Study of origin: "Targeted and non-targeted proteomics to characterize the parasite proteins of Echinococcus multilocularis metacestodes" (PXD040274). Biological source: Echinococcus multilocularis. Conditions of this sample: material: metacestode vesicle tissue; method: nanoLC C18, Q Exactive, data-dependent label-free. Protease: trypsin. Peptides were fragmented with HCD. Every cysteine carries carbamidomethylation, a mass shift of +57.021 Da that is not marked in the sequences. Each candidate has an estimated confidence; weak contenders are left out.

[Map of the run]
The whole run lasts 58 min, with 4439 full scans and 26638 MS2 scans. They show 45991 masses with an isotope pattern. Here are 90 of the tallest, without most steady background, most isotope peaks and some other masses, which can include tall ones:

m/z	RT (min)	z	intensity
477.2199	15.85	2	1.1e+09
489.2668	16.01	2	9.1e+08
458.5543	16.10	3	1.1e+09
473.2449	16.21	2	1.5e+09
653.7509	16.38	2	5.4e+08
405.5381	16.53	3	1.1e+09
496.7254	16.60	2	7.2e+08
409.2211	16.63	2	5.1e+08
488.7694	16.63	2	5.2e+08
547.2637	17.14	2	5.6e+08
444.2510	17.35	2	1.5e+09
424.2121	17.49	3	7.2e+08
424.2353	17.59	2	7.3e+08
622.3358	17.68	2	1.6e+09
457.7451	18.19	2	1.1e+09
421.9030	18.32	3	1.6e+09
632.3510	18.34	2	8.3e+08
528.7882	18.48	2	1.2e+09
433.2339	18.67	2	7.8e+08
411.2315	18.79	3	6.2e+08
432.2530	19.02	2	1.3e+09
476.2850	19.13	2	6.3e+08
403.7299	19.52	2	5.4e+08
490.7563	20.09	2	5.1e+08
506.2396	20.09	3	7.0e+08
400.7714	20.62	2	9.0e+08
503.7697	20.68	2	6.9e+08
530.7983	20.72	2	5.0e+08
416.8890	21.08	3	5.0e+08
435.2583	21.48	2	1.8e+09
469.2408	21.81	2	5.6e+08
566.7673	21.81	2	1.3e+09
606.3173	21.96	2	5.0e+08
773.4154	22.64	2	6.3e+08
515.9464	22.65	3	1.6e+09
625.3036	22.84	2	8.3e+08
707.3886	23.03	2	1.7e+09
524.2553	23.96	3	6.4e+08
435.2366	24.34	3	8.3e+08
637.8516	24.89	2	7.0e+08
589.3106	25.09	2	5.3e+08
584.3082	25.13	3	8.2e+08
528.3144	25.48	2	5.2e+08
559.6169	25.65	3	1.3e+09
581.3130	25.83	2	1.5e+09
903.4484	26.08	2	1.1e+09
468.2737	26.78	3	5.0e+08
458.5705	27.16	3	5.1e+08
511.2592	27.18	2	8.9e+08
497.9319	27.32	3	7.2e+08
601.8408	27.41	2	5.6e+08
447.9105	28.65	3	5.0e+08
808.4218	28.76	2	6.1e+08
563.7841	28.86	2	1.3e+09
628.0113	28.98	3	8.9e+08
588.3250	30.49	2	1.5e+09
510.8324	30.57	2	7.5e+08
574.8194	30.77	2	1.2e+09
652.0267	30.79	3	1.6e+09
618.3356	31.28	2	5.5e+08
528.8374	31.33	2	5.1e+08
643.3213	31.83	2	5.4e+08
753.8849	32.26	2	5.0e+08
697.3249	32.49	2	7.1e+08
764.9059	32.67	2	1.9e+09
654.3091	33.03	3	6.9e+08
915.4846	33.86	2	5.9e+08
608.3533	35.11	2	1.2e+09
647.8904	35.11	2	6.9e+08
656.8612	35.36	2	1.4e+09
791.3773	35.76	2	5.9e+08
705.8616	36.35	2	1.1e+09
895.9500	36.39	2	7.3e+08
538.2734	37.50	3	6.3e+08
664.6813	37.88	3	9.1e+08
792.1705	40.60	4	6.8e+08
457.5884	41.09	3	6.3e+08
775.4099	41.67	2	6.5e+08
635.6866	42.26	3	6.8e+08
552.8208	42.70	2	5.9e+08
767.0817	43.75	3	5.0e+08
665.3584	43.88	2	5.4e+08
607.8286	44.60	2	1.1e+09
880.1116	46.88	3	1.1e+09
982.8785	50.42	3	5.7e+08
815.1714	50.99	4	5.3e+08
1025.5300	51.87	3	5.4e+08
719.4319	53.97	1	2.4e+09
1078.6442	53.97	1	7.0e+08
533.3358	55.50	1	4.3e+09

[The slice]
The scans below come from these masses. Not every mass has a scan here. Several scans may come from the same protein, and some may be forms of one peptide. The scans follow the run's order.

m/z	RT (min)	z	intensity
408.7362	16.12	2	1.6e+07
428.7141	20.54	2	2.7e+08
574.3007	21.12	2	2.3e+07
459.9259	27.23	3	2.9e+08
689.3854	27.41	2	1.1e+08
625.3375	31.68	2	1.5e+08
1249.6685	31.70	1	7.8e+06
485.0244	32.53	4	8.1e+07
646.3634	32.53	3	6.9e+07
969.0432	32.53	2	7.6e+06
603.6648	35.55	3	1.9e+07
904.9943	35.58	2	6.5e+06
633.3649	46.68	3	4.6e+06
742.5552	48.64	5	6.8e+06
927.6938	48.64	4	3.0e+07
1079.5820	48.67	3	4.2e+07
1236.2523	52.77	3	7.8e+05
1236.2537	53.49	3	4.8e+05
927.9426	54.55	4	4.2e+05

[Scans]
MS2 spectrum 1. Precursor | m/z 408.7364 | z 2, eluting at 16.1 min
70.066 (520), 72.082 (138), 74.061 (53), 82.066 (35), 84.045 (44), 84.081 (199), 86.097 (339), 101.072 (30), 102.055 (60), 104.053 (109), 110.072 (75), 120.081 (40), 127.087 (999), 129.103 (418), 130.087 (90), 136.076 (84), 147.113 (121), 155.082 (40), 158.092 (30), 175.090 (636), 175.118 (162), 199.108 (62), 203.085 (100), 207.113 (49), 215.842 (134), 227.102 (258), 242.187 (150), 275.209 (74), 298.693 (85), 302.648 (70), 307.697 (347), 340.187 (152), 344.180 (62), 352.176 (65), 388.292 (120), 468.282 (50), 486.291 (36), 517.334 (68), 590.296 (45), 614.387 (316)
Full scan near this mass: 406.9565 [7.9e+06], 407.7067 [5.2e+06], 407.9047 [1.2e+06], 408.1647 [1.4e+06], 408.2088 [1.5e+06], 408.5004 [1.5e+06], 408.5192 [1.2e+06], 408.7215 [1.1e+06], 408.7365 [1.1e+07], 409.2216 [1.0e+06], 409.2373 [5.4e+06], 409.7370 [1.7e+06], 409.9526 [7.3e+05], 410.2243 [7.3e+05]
Possible peptides: {"AMPELKK": "confident, 99%"}
Ion assignments:
70.066  Imm-P
84.045  Imm-E-H2O
84.081  Imm-K-NH3
86.097  Imm-L/I
102.055  Imm-E
104.053  Imm-M
129.103  y1-H2O+
130.087  y1-NH3+
147.113  y1+
175.090  a2+
199.108  internal PE-CO
203.085  b2+
227.102  internal PE
242.187  internal LK
275.209  y2+
298.693  y5-H2O++
307.697  y5++
340.187  internal PEL
388.292  y3+
468.282  internal PELK
517.334  y4+
614.387  y5+

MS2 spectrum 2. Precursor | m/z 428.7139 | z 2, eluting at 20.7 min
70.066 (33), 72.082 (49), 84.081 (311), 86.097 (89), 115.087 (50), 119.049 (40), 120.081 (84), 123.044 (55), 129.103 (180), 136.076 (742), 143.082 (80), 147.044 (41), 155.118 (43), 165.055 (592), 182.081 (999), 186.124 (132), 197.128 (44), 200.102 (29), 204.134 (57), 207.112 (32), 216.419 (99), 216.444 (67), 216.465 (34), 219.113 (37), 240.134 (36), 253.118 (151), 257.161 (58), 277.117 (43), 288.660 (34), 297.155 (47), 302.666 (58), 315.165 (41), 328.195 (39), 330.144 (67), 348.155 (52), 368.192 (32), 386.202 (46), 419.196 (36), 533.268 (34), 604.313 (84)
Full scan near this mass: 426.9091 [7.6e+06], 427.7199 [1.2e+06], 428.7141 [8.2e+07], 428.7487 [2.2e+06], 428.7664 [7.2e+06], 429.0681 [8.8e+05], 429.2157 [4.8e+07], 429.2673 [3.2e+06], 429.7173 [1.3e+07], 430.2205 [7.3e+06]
Possible peptides: {"GKEFAAAY": "confident, 98%"}
Ion assignments:
84.081  Imm-K-NH3
115.087  internal AA-CO
120.081  Imm-F
136.076  Imm-Y
143.082  internal AA
182.081  y1+
186.124  b2+
219.113  internal FA
253.118  y2+
277.117  internal EF
297.155  b3-H2O+
315.165  b3+
330.144  internal EFA-H2O
348.155  internal EFA
533.268  b5+
604.313  b6+

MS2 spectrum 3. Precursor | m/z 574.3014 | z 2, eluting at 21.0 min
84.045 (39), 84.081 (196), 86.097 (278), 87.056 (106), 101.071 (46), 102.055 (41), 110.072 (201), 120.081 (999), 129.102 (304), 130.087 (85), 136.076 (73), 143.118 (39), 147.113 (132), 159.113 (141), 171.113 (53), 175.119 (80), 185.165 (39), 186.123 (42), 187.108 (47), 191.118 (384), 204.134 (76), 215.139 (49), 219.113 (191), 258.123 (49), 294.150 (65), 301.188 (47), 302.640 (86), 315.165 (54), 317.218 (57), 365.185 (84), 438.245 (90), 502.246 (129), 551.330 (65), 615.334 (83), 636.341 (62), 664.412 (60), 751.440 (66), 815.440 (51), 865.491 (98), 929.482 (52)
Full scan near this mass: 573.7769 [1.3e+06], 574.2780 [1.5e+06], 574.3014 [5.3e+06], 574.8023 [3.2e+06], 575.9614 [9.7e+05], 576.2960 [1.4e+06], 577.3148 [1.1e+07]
Possible peptides: {"FANSLLHAM[Oxidation]K": "confident, 99%"}
Ion assignments:
84.081  Imm-K-NH3
86.097  Imm-L/I
87.056  Imm-N
110.072  Imm-H
120.081  Imm-F
129.102  y1-H2O+
130.087  y1-NH3+
147.113  y1+
191.118  a2+
219.113  b2+
294.150  y2+
301.188  y3-CH4SO+
315.165  internal NSL
365.185  y3+
438.245  y4-CH4SO+
502.246  y4+
551.330  y5-CH4SO+
615.334  y5+
664.412  y6-CH4SO+
815.440  y7+
865.491  y8-CH4SO+
929.482  y8+

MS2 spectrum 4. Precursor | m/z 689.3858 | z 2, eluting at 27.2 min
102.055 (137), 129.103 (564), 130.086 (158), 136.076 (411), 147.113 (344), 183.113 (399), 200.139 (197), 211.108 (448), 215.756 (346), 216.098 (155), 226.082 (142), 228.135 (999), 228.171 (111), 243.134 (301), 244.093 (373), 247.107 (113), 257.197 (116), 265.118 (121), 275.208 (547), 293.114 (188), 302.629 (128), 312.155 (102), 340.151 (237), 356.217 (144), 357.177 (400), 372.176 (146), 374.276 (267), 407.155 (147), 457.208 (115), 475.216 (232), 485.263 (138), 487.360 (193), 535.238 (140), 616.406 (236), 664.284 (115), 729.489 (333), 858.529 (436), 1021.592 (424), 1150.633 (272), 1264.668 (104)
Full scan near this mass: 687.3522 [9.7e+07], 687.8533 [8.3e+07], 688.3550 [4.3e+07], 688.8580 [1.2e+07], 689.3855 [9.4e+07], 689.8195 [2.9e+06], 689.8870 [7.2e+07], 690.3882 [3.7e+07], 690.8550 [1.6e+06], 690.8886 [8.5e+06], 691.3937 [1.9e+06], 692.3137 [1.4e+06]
Possible peptides: {"LNEYEIELVKK": "confident, 99%"}
Ion assignments:
102.055  Imm-E
129.103  y1-H2O+
130.086  y1-NH3+
136.076  Imm-Y
147.113  y1+
200.139  a2+
211.108  b2-NH3+
216.098  internal NE-CO
226.082  internal NE-H2O
228.135  b2+
228.171  internal VK
243.134  internal EI
244.093  internal NE
257.197  y2-H2O+
265.118  internal EY-CO
275.208  y2+
293.114  internal EY
340.151  b3-NH3+
356.217  internal IEL
357.177  b3+
372.176  internal EIE
374.276  y3+
407.155  internal NEY
485.263  internal EIEL
487.360  y4+
535.238  internal EYEI
616.406  y5+
729.489  y6+
858.529  y7+
1021.592  y8+
1150.633  y9+
1264.668  y10+

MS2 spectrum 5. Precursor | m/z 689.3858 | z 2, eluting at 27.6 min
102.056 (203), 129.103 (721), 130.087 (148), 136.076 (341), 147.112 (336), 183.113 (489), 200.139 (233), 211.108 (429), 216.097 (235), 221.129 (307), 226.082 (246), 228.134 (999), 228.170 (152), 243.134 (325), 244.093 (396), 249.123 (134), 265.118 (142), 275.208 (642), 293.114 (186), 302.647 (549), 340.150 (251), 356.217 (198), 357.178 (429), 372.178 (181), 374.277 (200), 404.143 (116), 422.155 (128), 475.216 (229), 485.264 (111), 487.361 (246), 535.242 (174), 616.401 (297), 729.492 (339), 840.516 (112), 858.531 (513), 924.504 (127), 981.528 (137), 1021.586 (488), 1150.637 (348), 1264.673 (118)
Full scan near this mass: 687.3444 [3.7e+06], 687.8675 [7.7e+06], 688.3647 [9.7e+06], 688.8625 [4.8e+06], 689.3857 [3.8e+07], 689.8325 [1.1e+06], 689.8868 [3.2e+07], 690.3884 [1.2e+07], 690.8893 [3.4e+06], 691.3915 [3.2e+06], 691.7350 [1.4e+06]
The same precursor as scan 4 and at about the same time. Recurring here: that scan's y3+, y4+, y5+, y6+, y7+, y8+, y9+ and y10+.
Possible peptides: {"LNEYEIELVKK": "confident, 99%"}
Ion assignments:
102.056  Imm-E
129.103  y1-H2O+
130.087  y1-NH3+
136.076  Imm-Y
147.112  y1+
200.139  a2+
211.108  b2-NH3+
216.097  internal NE-CO
226.082  internal NE-H2O
228.134  b2+
228.170  internal VK
243.134  internal EI
244.093  internal NE
265.118  internal EY-CO
275.208  y2+
293.114  internal EY
340.150  b3-NH3+
356.217  internal IEL
357.178  b3+
372.178  internal EIE
374.277  y3+
404.143  internal EYE-H2O
422.155  internal EYE
485.264  internal EIEL
487.361  y4+
535.242  internal EYEI
616.401  y5+
729.492  y6+
840.516  y7-H2O+
858.531  y7+
1021.586  y8+
1150.637  y9+
1264.673  y10+

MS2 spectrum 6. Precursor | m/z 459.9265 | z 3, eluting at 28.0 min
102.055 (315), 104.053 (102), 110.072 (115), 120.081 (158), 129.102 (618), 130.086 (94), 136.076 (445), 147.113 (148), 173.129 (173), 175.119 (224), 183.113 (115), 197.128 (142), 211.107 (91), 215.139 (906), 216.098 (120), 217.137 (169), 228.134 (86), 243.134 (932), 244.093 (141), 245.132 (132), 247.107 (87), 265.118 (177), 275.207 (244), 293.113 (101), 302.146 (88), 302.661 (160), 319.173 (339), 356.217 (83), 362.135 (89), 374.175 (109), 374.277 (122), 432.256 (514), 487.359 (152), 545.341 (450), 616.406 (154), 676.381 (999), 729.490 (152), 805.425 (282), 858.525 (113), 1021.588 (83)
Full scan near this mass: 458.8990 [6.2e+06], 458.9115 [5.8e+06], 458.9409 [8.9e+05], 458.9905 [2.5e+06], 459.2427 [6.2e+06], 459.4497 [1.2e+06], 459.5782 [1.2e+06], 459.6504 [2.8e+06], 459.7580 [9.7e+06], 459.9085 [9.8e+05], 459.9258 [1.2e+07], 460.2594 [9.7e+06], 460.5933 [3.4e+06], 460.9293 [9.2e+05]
The same neutral mass as scan 4, at another charge. The peaks in common include that scan's y1+, y2+, y3+, y4+, y5+, y6+, y7+ and y8+.
Possible peptides: {"LNEYEIELVKK": "confident, 99%"}
Ion assignments:
102.055  Imm-E
129.102  y1-H2O+
130.086  y1-NH3+
136.076  Imm-Y
147.113  y1+
211.107  b2-NH3+
228.134  b2+
275.207  y2+
374.277  y3+
487.359  y4+
616.406  y5+
729.490  y6+
858.525  y7+
1021.588  y8+

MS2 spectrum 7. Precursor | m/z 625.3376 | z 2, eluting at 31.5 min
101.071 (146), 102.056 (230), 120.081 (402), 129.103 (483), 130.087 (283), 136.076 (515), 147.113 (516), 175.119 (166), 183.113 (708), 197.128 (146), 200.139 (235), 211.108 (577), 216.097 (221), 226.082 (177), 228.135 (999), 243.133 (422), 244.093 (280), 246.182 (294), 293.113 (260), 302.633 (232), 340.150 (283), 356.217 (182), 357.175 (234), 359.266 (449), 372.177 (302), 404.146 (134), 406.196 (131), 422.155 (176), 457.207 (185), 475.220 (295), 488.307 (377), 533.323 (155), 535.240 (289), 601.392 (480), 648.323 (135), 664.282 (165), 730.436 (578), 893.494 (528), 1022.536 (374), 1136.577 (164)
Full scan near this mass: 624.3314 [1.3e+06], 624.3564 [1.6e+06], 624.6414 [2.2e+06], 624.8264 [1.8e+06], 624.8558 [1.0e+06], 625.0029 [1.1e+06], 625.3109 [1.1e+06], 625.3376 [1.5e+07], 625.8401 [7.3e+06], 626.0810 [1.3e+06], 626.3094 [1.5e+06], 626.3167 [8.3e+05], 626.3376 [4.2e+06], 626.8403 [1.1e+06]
Relative to scan 4, this peptide measures about 128.10 Da lighter. Shared peaks include scan 4's b2+, b3+ and y1+. Shifted by that mass: that scan's y3+ to 246.182 (y2+ here), y4+ to 359.266 (y3+ here), y5+ to 488.307 (y4+ here), y6+ to 601.392 (y5+ here), y7+ to 730.436 (y6+ here).
Possible peptides: {"LNEYEIELVK": "confident, 99%"}
Ion assignments:
102.056  Imm-E
129.103  y1-H2O+
130.087  y1-NH3+
136.076  Imm-Y
147.113  y1+
200.139  a2+
211.108  b2-NH3+
216.097  internal NE-CO
226.082  internal NE-H2O
228.135  b2+
243.133  internal EI
244.093  internal NE
246.182  y2+
293.113  internal EY
340.150  b3-NH3+
356.217  internal IEL
357.175  b3+
359.266  y3+
372.177  internal EIE
404.146  internal EYE-H2O
406.196  internal YEI
422.155  internal EYE
488.307  y4+
535.240  internal EYEI
601.392  y5+
730.436  y6+
893.494  y7+
1022.536  y8+
1136.577  y9+

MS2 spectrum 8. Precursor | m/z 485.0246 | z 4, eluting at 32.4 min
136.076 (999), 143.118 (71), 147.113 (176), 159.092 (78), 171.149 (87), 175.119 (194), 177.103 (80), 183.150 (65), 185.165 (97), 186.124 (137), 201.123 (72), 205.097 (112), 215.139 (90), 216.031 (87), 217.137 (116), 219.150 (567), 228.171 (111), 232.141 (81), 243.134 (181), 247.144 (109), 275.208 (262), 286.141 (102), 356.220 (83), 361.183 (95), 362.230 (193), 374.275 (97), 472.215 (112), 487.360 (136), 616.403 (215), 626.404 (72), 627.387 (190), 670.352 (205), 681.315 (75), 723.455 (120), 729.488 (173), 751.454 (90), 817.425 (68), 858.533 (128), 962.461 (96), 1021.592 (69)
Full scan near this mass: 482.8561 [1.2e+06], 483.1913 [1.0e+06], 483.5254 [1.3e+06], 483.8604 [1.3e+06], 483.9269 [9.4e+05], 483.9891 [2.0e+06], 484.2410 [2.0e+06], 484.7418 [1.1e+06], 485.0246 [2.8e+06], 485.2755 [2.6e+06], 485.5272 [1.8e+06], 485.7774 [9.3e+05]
Against scan 6, this peptide measures about 559.31 Da heavier. The peaks in common include scan 6's y1+, y2+, y3+, y4+, y5+, y6+, y7+ and y8+.
Possible peptides: {"VFGAGKLNEYEIELVKK": "confident, 99%"}
Ion assignments:
136.076  Imm-Y
147.113  y1+
177.103  internal FG-CO
186.124  internal GK
205.097  internal FG
215.139  internal EI-CO
219.150  a2+
228.171  internal VK
243.134  internal EI
247.144  b2+
275.208  y2+
356.220  internal IEL
374.275  y3+
487.360  y4+
616.403  y5+
729.488  y6+
858.533  y7+
1021.592  y8+

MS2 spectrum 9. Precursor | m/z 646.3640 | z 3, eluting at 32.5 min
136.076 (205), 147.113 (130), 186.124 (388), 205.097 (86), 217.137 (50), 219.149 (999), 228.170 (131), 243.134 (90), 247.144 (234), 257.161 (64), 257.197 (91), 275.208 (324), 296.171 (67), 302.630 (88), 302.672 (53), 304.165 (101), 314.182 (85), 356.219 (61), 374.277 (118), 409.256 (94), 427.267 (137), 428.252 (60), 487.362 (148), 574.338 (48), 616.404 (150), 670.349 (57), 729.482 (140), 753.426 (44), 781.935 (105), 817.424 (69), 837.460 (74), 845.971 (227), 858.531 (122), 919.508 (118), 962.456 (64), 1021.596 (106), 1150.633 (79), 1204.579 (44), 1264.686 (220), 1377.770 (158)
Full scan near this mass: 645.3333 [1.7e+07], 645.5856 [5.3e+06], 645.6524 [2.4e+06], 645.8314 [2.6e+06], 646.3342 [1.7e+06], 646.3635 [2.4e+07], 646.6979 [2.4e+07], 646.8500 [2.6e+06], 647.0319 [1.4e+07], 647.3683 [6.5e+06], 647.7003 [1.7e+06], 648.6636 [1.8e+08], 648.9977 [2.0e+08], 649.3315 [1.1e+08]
Same neutral mass as scan 8, in a different charge state and at about the same time. Shared peaks include that scan's y1+, y2+, y3+, y4+, y5+, y6+, y7+ and y8+.
Possible peptides: {"VFGAGKLNEYEIELVKK": "confident, 99%"}
Ion assignments:
136.076  Imm-Y
147.113  y1+
186.124  internal GK
205.097  internal FG
219.149  a2+
228.170  internal VK
243.134  internal EI
247.144  b2+
257.161  internal AGK
257.197  y2-H2O+
275.208  y2+
304.165  b3+
314.182  internal GAGK
356.219  internal IEL
374.277  y3+
487.362  y4+
616.404  y5+
729.482  y6+
753.426  y12++
781.935  y13++
837.460  y15-NH3++
845.971  y15++
858.531  y7+
919.508  y16++
1021.596  y8+
1150.633  y9+
1264.686  y10+
1377.770  y11+

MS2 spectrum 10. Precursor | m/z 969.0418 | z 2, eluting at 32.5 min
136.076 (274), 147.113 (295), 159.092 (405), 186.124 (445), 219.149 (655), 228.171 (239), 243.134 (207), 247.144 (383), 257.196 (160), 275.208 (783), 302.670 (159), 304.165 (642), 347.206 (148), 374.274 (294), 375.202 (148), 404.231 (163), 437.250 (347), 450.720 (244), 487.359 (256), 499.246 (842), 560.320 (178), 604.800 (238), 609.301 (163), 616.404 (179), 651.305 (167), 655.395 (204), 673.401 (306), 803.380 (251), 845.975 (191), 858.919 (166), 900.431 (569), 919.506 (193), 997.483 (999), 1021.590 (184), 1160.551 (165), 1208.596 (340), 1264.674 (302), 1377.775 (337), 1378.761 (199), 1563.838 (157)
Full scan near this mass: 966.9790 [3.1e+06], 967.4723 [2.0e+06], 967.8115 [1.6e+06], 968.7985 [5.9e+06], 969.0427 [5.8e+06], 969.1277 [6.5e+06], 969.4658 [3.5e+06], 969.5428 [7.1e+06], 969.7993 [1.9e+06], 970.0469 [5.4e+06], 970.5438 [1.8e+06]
Same neutral mass as scan 8, in a different charge state and at about the same time. The peaks in common include that scan's b2+, y1+, y2+, y3+, y4+, y5+ and y8+.
Possible peptides: {"VFGAGKLNEYEIELVKK": "confident, 99%"}
Ion assignments:
136.076  Imm-Y
147.113  y1+
186.124  internal GK
219.149  a2+
228.171  internal VK
243.134  internal EI
247.144  b2+
257.196  y2-H2O+
275.208  y2+
304.165  b3+
347.206  a4+
374.274  y3+
375.202  b4+
487.359  y4+
560.320  b6+
604.800  b11++
616.404  y5+
655.395  b7-H2O+
673.401  b7+
845.975  y15++
919.506  y16++
1021.590  y8+
1208.596  b11+
1264.674  y10+
1377.775  y11+

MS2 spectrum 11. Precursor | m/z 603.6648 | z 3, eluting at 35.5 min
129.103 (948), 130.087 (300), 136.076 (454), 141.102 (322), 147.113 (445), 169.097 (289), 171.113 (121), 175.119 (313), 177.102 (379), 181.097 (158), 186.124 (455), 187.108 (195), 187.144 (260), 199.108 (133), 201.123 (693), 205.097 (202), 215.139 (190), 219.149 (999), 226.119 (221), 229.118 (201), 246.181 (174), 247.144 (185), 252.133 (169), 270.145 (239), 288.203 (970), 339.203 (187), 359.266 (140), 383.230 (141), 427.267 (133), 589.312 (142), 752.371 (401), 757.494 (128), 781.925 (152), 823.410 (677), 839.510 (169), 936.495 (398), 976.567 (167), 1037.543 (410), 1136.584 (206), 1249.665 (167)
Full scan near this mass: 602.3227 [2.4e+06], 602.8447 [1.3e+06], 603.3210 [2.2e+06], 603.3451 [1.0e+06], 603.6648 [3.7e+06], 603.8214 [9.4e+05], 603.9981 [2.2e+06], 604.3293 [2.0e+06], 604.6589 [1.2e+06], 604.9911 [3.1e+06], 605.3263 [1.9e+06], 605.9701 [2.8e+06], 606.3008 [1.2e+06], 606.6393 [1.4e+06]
Compared with scan 10, this peptide measures about 128.10 Da lighter. Shared peaks include that scan's b2+ and y1+. Shifted by that mass, divided by the ion's charge: scan 10's y3+ to 246.181 (y2+ here), y4+ to 359.266 (y3+ here), y10+ to 1136.584 (y9+ here), y11+ to 1249.665 (y10+ here), y15++ to 781.925 (y14++ here).
Possible peptides: {"VFGAGKLNEYEIELVK": "probable, 90%"}
Ion assignments:
129.103  y1-H2O+
130.087  y1-NH3+
136.076  Imm-Y
147.113  y1+
219.149  a2+
246.181  y2+
247.144  b2+
359.266  y3+
781.925  y14++
1136.584  y9+
1249.665  y10+
Probable co-eluting peptide: APTLAYWDIR (2+), giving b2+ 169.097, y1+ 175.119, b3+ 270.145, y2+ 288.203, b4+ 383.230, y4+ 589.312, y5+ 752.371, y6+ 823.410, y7+ 936.495, y8+ 1037.543

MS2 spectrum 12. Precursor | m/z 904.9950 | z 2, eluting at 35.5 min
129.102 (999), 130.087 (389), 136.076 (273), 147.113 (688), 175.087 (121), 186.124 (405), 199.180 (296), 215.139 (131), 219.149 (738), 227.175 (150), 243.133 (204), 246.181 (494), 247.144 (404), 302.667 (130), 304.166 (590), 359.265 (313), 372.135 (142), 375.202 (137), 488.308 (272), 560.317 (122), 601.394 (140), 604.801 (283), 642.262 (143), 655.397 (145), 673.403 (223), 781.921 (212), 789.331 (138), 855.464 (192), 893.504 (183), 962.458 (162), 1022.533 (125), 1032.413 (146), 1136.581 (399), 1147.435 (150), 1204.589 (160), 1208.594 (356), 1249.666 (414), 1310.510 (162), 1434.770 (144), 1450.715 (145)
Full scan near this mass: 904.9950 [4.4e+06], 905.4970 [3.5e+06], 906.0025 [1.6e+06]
The same neutral mass as scan 11, at another charge and at about the same time. Shared peaks include scan 11's b2+, y1+, y2+, y3+, y9+, y10+ and y14++.
Possible peptides: {"VFGAGKLNEYEIELVK": "confident, 99%"}
Ion assignments:
129.102  y1-H2O+
130.087  y1-NH3+
136.076  Imm-Y
147.113  y1+
186.124  internal GK
215.139  internal EI-CO
219.149  a2+
243.133  internal EI
246.181  y2+
247.144  b2+
304.166  b3+
359.265  y3+
375.202  b4+
488.308  y4+
560.317  b6+
601.394  y5+
604.801  b11++
655.397  b7-H2O+
673.403  b7+
781.921  y14++
855.464  y15++
893.504  y7+
1022.533  y8+
1136.581  y9+
1208.594  b11+
1249.666  y10+
1450.715  b13+

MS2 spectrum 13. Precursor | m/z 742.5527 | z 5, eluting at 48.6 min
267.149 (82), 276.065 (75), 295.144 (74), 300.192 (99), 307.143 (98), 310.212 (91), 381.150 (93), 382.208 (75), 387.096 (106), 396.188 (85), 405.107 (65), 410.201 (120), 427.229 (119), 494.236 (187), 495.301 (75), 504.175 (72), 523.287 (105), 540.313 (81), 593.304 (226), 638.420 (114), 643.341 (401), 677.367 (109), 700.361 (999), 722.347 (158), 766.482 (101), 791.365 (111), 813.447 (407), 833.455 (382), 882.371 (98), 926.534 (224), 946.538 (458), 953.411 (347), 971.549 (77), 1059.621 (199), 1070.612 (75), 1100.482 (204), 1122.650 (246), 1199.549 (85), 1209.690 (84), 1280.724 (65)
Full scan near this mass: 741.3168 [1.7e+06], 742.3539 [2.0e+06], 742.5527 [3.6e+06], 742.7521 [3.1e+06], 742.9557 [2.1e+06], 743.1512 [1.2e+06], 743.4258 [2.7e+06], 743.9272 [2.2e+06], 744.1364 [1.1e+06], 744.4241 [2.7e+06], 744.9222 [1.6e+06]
Possible peptides: {"GHADIVECAFVECDVAETEFFASPVLLGPNGVEK with an M+2 precursor": "probable, 90%"}
Ion assignments:
267.149  internal FF-CO
276.065  internal CD
295.144  internal FF
310.212  internal PVL
381.150  b4+
382.208  internal LGPN
387.096  internal ECD-H2O
405.107  internal ECD
494.236  b5+
504.175  internal VECD
593.304  b6+
643.341  y6+
700.361  y7+
722.347  b7+
813.447  y8+
882.371  b8+
926.534  y9+
953.411  b9+
1100.482  b10+
1122.650  y11+
1199.549  b11+
1209.690  y12+
1280.724  y13+

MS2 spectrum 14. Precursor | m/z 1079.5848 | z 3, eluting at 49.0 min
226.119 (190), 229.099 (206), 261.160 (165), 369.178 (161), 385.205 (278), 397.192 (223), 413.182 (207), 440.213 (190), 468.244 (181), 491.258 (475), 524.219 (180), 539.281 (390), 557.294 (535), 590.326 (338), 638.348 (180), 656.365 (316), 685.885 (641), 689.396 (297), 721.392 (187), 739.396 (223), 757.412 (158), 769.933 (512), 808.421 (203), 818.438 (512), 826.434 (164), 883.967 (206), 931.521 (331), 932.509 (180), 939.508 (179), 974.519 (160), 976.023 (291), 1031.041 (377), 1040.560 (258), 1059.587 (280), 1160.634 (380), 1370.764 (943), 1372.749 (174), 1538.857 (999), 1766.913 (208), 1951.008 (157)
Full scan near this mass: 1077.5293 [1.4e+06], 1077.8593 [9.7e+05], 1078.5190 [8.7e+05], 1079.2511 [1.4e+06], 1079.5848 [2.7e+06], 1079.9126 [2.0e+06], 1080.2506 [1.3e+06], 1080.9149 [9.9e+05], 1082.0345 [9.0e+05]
Possible peptides: unknown

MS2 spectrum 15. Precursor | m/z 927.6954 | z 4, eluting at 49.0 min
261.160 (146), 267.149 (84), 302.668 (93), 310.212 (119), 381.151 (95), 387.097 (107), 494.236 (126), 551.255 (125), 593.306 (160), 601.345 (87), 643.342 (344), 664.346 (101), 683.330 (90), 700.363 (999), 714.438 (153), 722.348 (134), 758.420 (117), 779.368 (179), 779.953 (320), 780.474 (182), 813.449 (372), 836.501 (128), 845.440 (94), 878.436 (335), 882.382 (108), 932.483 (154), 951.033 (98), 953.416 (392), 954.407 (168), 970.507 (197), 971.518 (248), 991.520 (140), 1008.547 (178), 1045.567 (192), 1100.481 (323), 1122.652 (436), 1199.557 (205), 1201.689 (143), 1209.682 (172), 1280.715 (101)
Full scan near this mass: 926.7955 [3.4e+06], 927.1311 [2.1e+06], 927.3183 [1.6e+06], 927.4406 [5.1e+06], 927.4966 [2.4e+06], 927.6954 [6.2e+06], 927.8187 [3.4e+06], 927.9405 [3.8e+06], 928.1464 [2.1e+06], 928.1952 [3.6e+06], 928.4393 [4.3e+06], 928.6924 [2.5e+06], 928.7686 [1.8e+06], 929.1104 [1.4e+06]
Possible peptides: {"GHADIVECAFVECDVAETEFFASPVLLGPNGVEK with an M+1 precursor": "probable, 90%"}
Ion assignments:
310.212  internal PVL
381.151  b4+
494.236  b5+
593.306  b6+
643.342  y6+
683.330  y7-NH3+
700.363  y7+
722.348  b7+
813.449  y8+
882.382  b8+
953.416  b9+
1100.481  b10+
1122.652  y11+
1199.557  b11+
1209.682  y12+
1280.715  y13+

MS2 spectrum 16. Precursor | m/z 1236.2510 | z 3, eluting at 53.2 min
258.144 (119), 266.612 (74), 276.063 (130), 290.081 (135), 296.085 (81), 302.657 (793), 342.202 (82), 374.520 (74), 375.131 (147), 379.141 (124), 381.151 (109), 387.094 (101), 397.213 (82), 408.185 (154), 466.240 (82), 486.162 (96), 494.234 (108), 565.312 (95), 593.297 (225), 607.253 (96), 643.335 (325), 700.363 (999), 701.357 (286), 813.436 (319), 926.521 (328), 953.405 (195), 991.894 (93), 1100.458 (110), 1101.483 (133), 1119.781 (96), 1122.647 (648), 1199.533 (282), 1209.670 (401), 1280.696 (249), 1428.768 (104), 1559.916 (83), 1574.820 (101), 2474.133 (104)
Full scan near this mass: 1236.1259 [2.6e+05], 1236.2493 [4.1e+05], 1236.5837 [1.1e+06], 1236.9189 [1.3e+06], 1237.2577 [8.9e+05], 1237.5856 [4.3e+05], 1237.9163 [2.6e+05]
Possible peptides: {"GHADIVECAFVECDVAETEFFASPVLLGPNGVEK": "probable, 90%"}
Ion assignments:
258.144  y2-H2O+
276.063  internal CD
342.202  internal IVE
375.131  internal CDV
379.141  internal CAF
381.151  b4+
494.234  b5+
593.297  b6+
643.335  y6+
700.363  y7+
813.436  y8+
926.521  y9+
953.405  b9+
1100.458  b10+
1122.647  y11+
1199.533  b11+
1209.670  y12+
1280.696  y13+
1574.820  y15+

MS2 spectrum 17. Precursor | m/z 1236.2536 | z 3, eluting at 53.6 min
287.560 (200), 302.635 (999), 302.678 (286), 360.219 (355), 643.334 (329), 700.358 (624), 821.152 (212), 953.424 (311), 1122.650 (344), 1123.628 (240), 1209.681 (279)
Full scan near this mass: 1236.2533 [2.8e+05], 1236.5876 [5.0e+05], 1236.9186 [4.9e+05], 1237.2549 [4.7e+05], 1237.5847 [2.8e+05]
The same precursor as scan 16 and at about the same time. Shared peaks include scan 16's b9+, y6+, y7+, y11+ and y12+.
Possible peptides: {"GHADIVECAFVECDVAETEFFASPVLLGPNGVEK": "possible, 60%"}
Ion assignments:
643.334  y6+
700.358  y7+
953.424  b9+
1122.650  y11+
1209.681  y12+

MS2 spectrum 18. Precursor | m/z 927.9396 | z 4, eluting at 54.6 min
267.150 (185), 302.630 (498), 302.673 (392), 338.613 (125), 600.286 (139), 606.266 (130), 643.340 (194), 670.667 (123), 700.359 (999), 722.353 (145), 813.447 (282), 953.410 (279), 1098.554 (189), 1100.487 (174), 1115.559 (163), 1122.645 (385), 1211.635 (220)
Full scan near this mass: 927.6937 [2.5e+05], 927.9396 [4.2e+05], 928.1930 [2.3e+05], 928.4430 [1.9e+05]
Possible peptides: {"GHADIVECAFVECDVAETEFFASPVLLGPNGVEK with an M+2 precursor": "possible, 60%"}
Ion assignments:
600.286  b11++
643.340  y6+
700.359  y7+
722.353  b7+
813.447  y8+
953.410  b9+
1100.487  b10+
1122.645  y11+

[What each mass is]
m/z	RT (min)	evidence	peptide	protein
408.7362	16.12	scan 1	AMPELKK	Malate dehydrogenase (A0A068Y0L2)
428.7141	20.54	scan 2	GKEFAAAY	Malate dehydrogenase (A0A068Y0L2)
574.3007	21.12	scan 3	FANSLLHAM[Oxidation]K	Malate dehydrogenase (A0A068Y0L2)
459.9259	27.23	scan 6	LNEYEIELVKK	Malate dehydrogenase (A0A068Y0L2)
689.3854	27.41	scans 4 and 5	LNEYEIELVKK	Malate dehydrogenase (A0A068Y0L2)
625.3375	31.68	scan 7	LNEYEIELVK	Malate dehydrogenase (A0A068Y0L2)
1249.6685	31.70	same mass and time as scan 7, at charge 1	LNEYEIELVK	Malate dehydrogenase (A0A068Y0L2)
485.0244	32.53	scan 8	VFGAGKLNEYEIELVKK	Malate dehydrogenase (A0A068Y0L2)
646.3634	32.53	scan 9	VFGAGKLNEYEIELVKK	Malate dehydrogenase (A0A068Y0L2)
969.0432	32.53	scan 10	VFGAGKLNEYEIELVKK	Malate dehydrogenase (A0A068Y0L2)
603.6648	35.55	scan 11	VFGAGKLNEYEIELVK	Malate dehydrogenase (A0A068Y0L2)
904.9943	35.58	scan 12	VFGAGKLNEYEIELVK	Malate dehydrogenase (A0A068Y0L2)
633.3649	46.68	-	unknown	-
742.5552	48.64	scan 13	GHADIVECAFVECDVAETEFFASPVLLGPNGVEK with an M+2 precursor	Malate dehydrogenase (A0A068Y0L2)
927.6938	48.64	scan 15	GHADIVECAFVECDVAETEFFASPVLLGPNGVEK with an M+1 precursor	Malate dehydrogenase (A0A068Y0L2)
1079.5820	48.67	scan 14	unknown	-
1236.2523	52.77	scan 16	GHADIVECAFVECDVAETEFFASPVLLGPNGVEK	Malate dehydrogenase (A0A068Y0L2)
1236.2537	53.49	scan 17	GHADIVECAFVECDVAETEFFASPVLLGPNGVEK (uncertain)	Malate dehydrogenase (A0A068Y0L2), if the peptide is right
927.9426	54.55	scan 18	GHADIVECAFVECDVAETEFFASPVLLGPNGVEK with an M+2 precursor (uncertain)	Malate dehydrogenase (A0A068Y0L2), if the peptide is right

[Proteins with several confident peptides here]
- Scans 1, 2, 3, 4, 5, 6, 7, 8, 9, 10, 11, 12, 13, 15 and 16: 8 peptides of Malate dehydrogenase (EmuJ_001185000, A0A068Y0L2). These scans cover residues 259-326 and 331-338 of its 338 residues. Scans 17 and 18 may belong here too.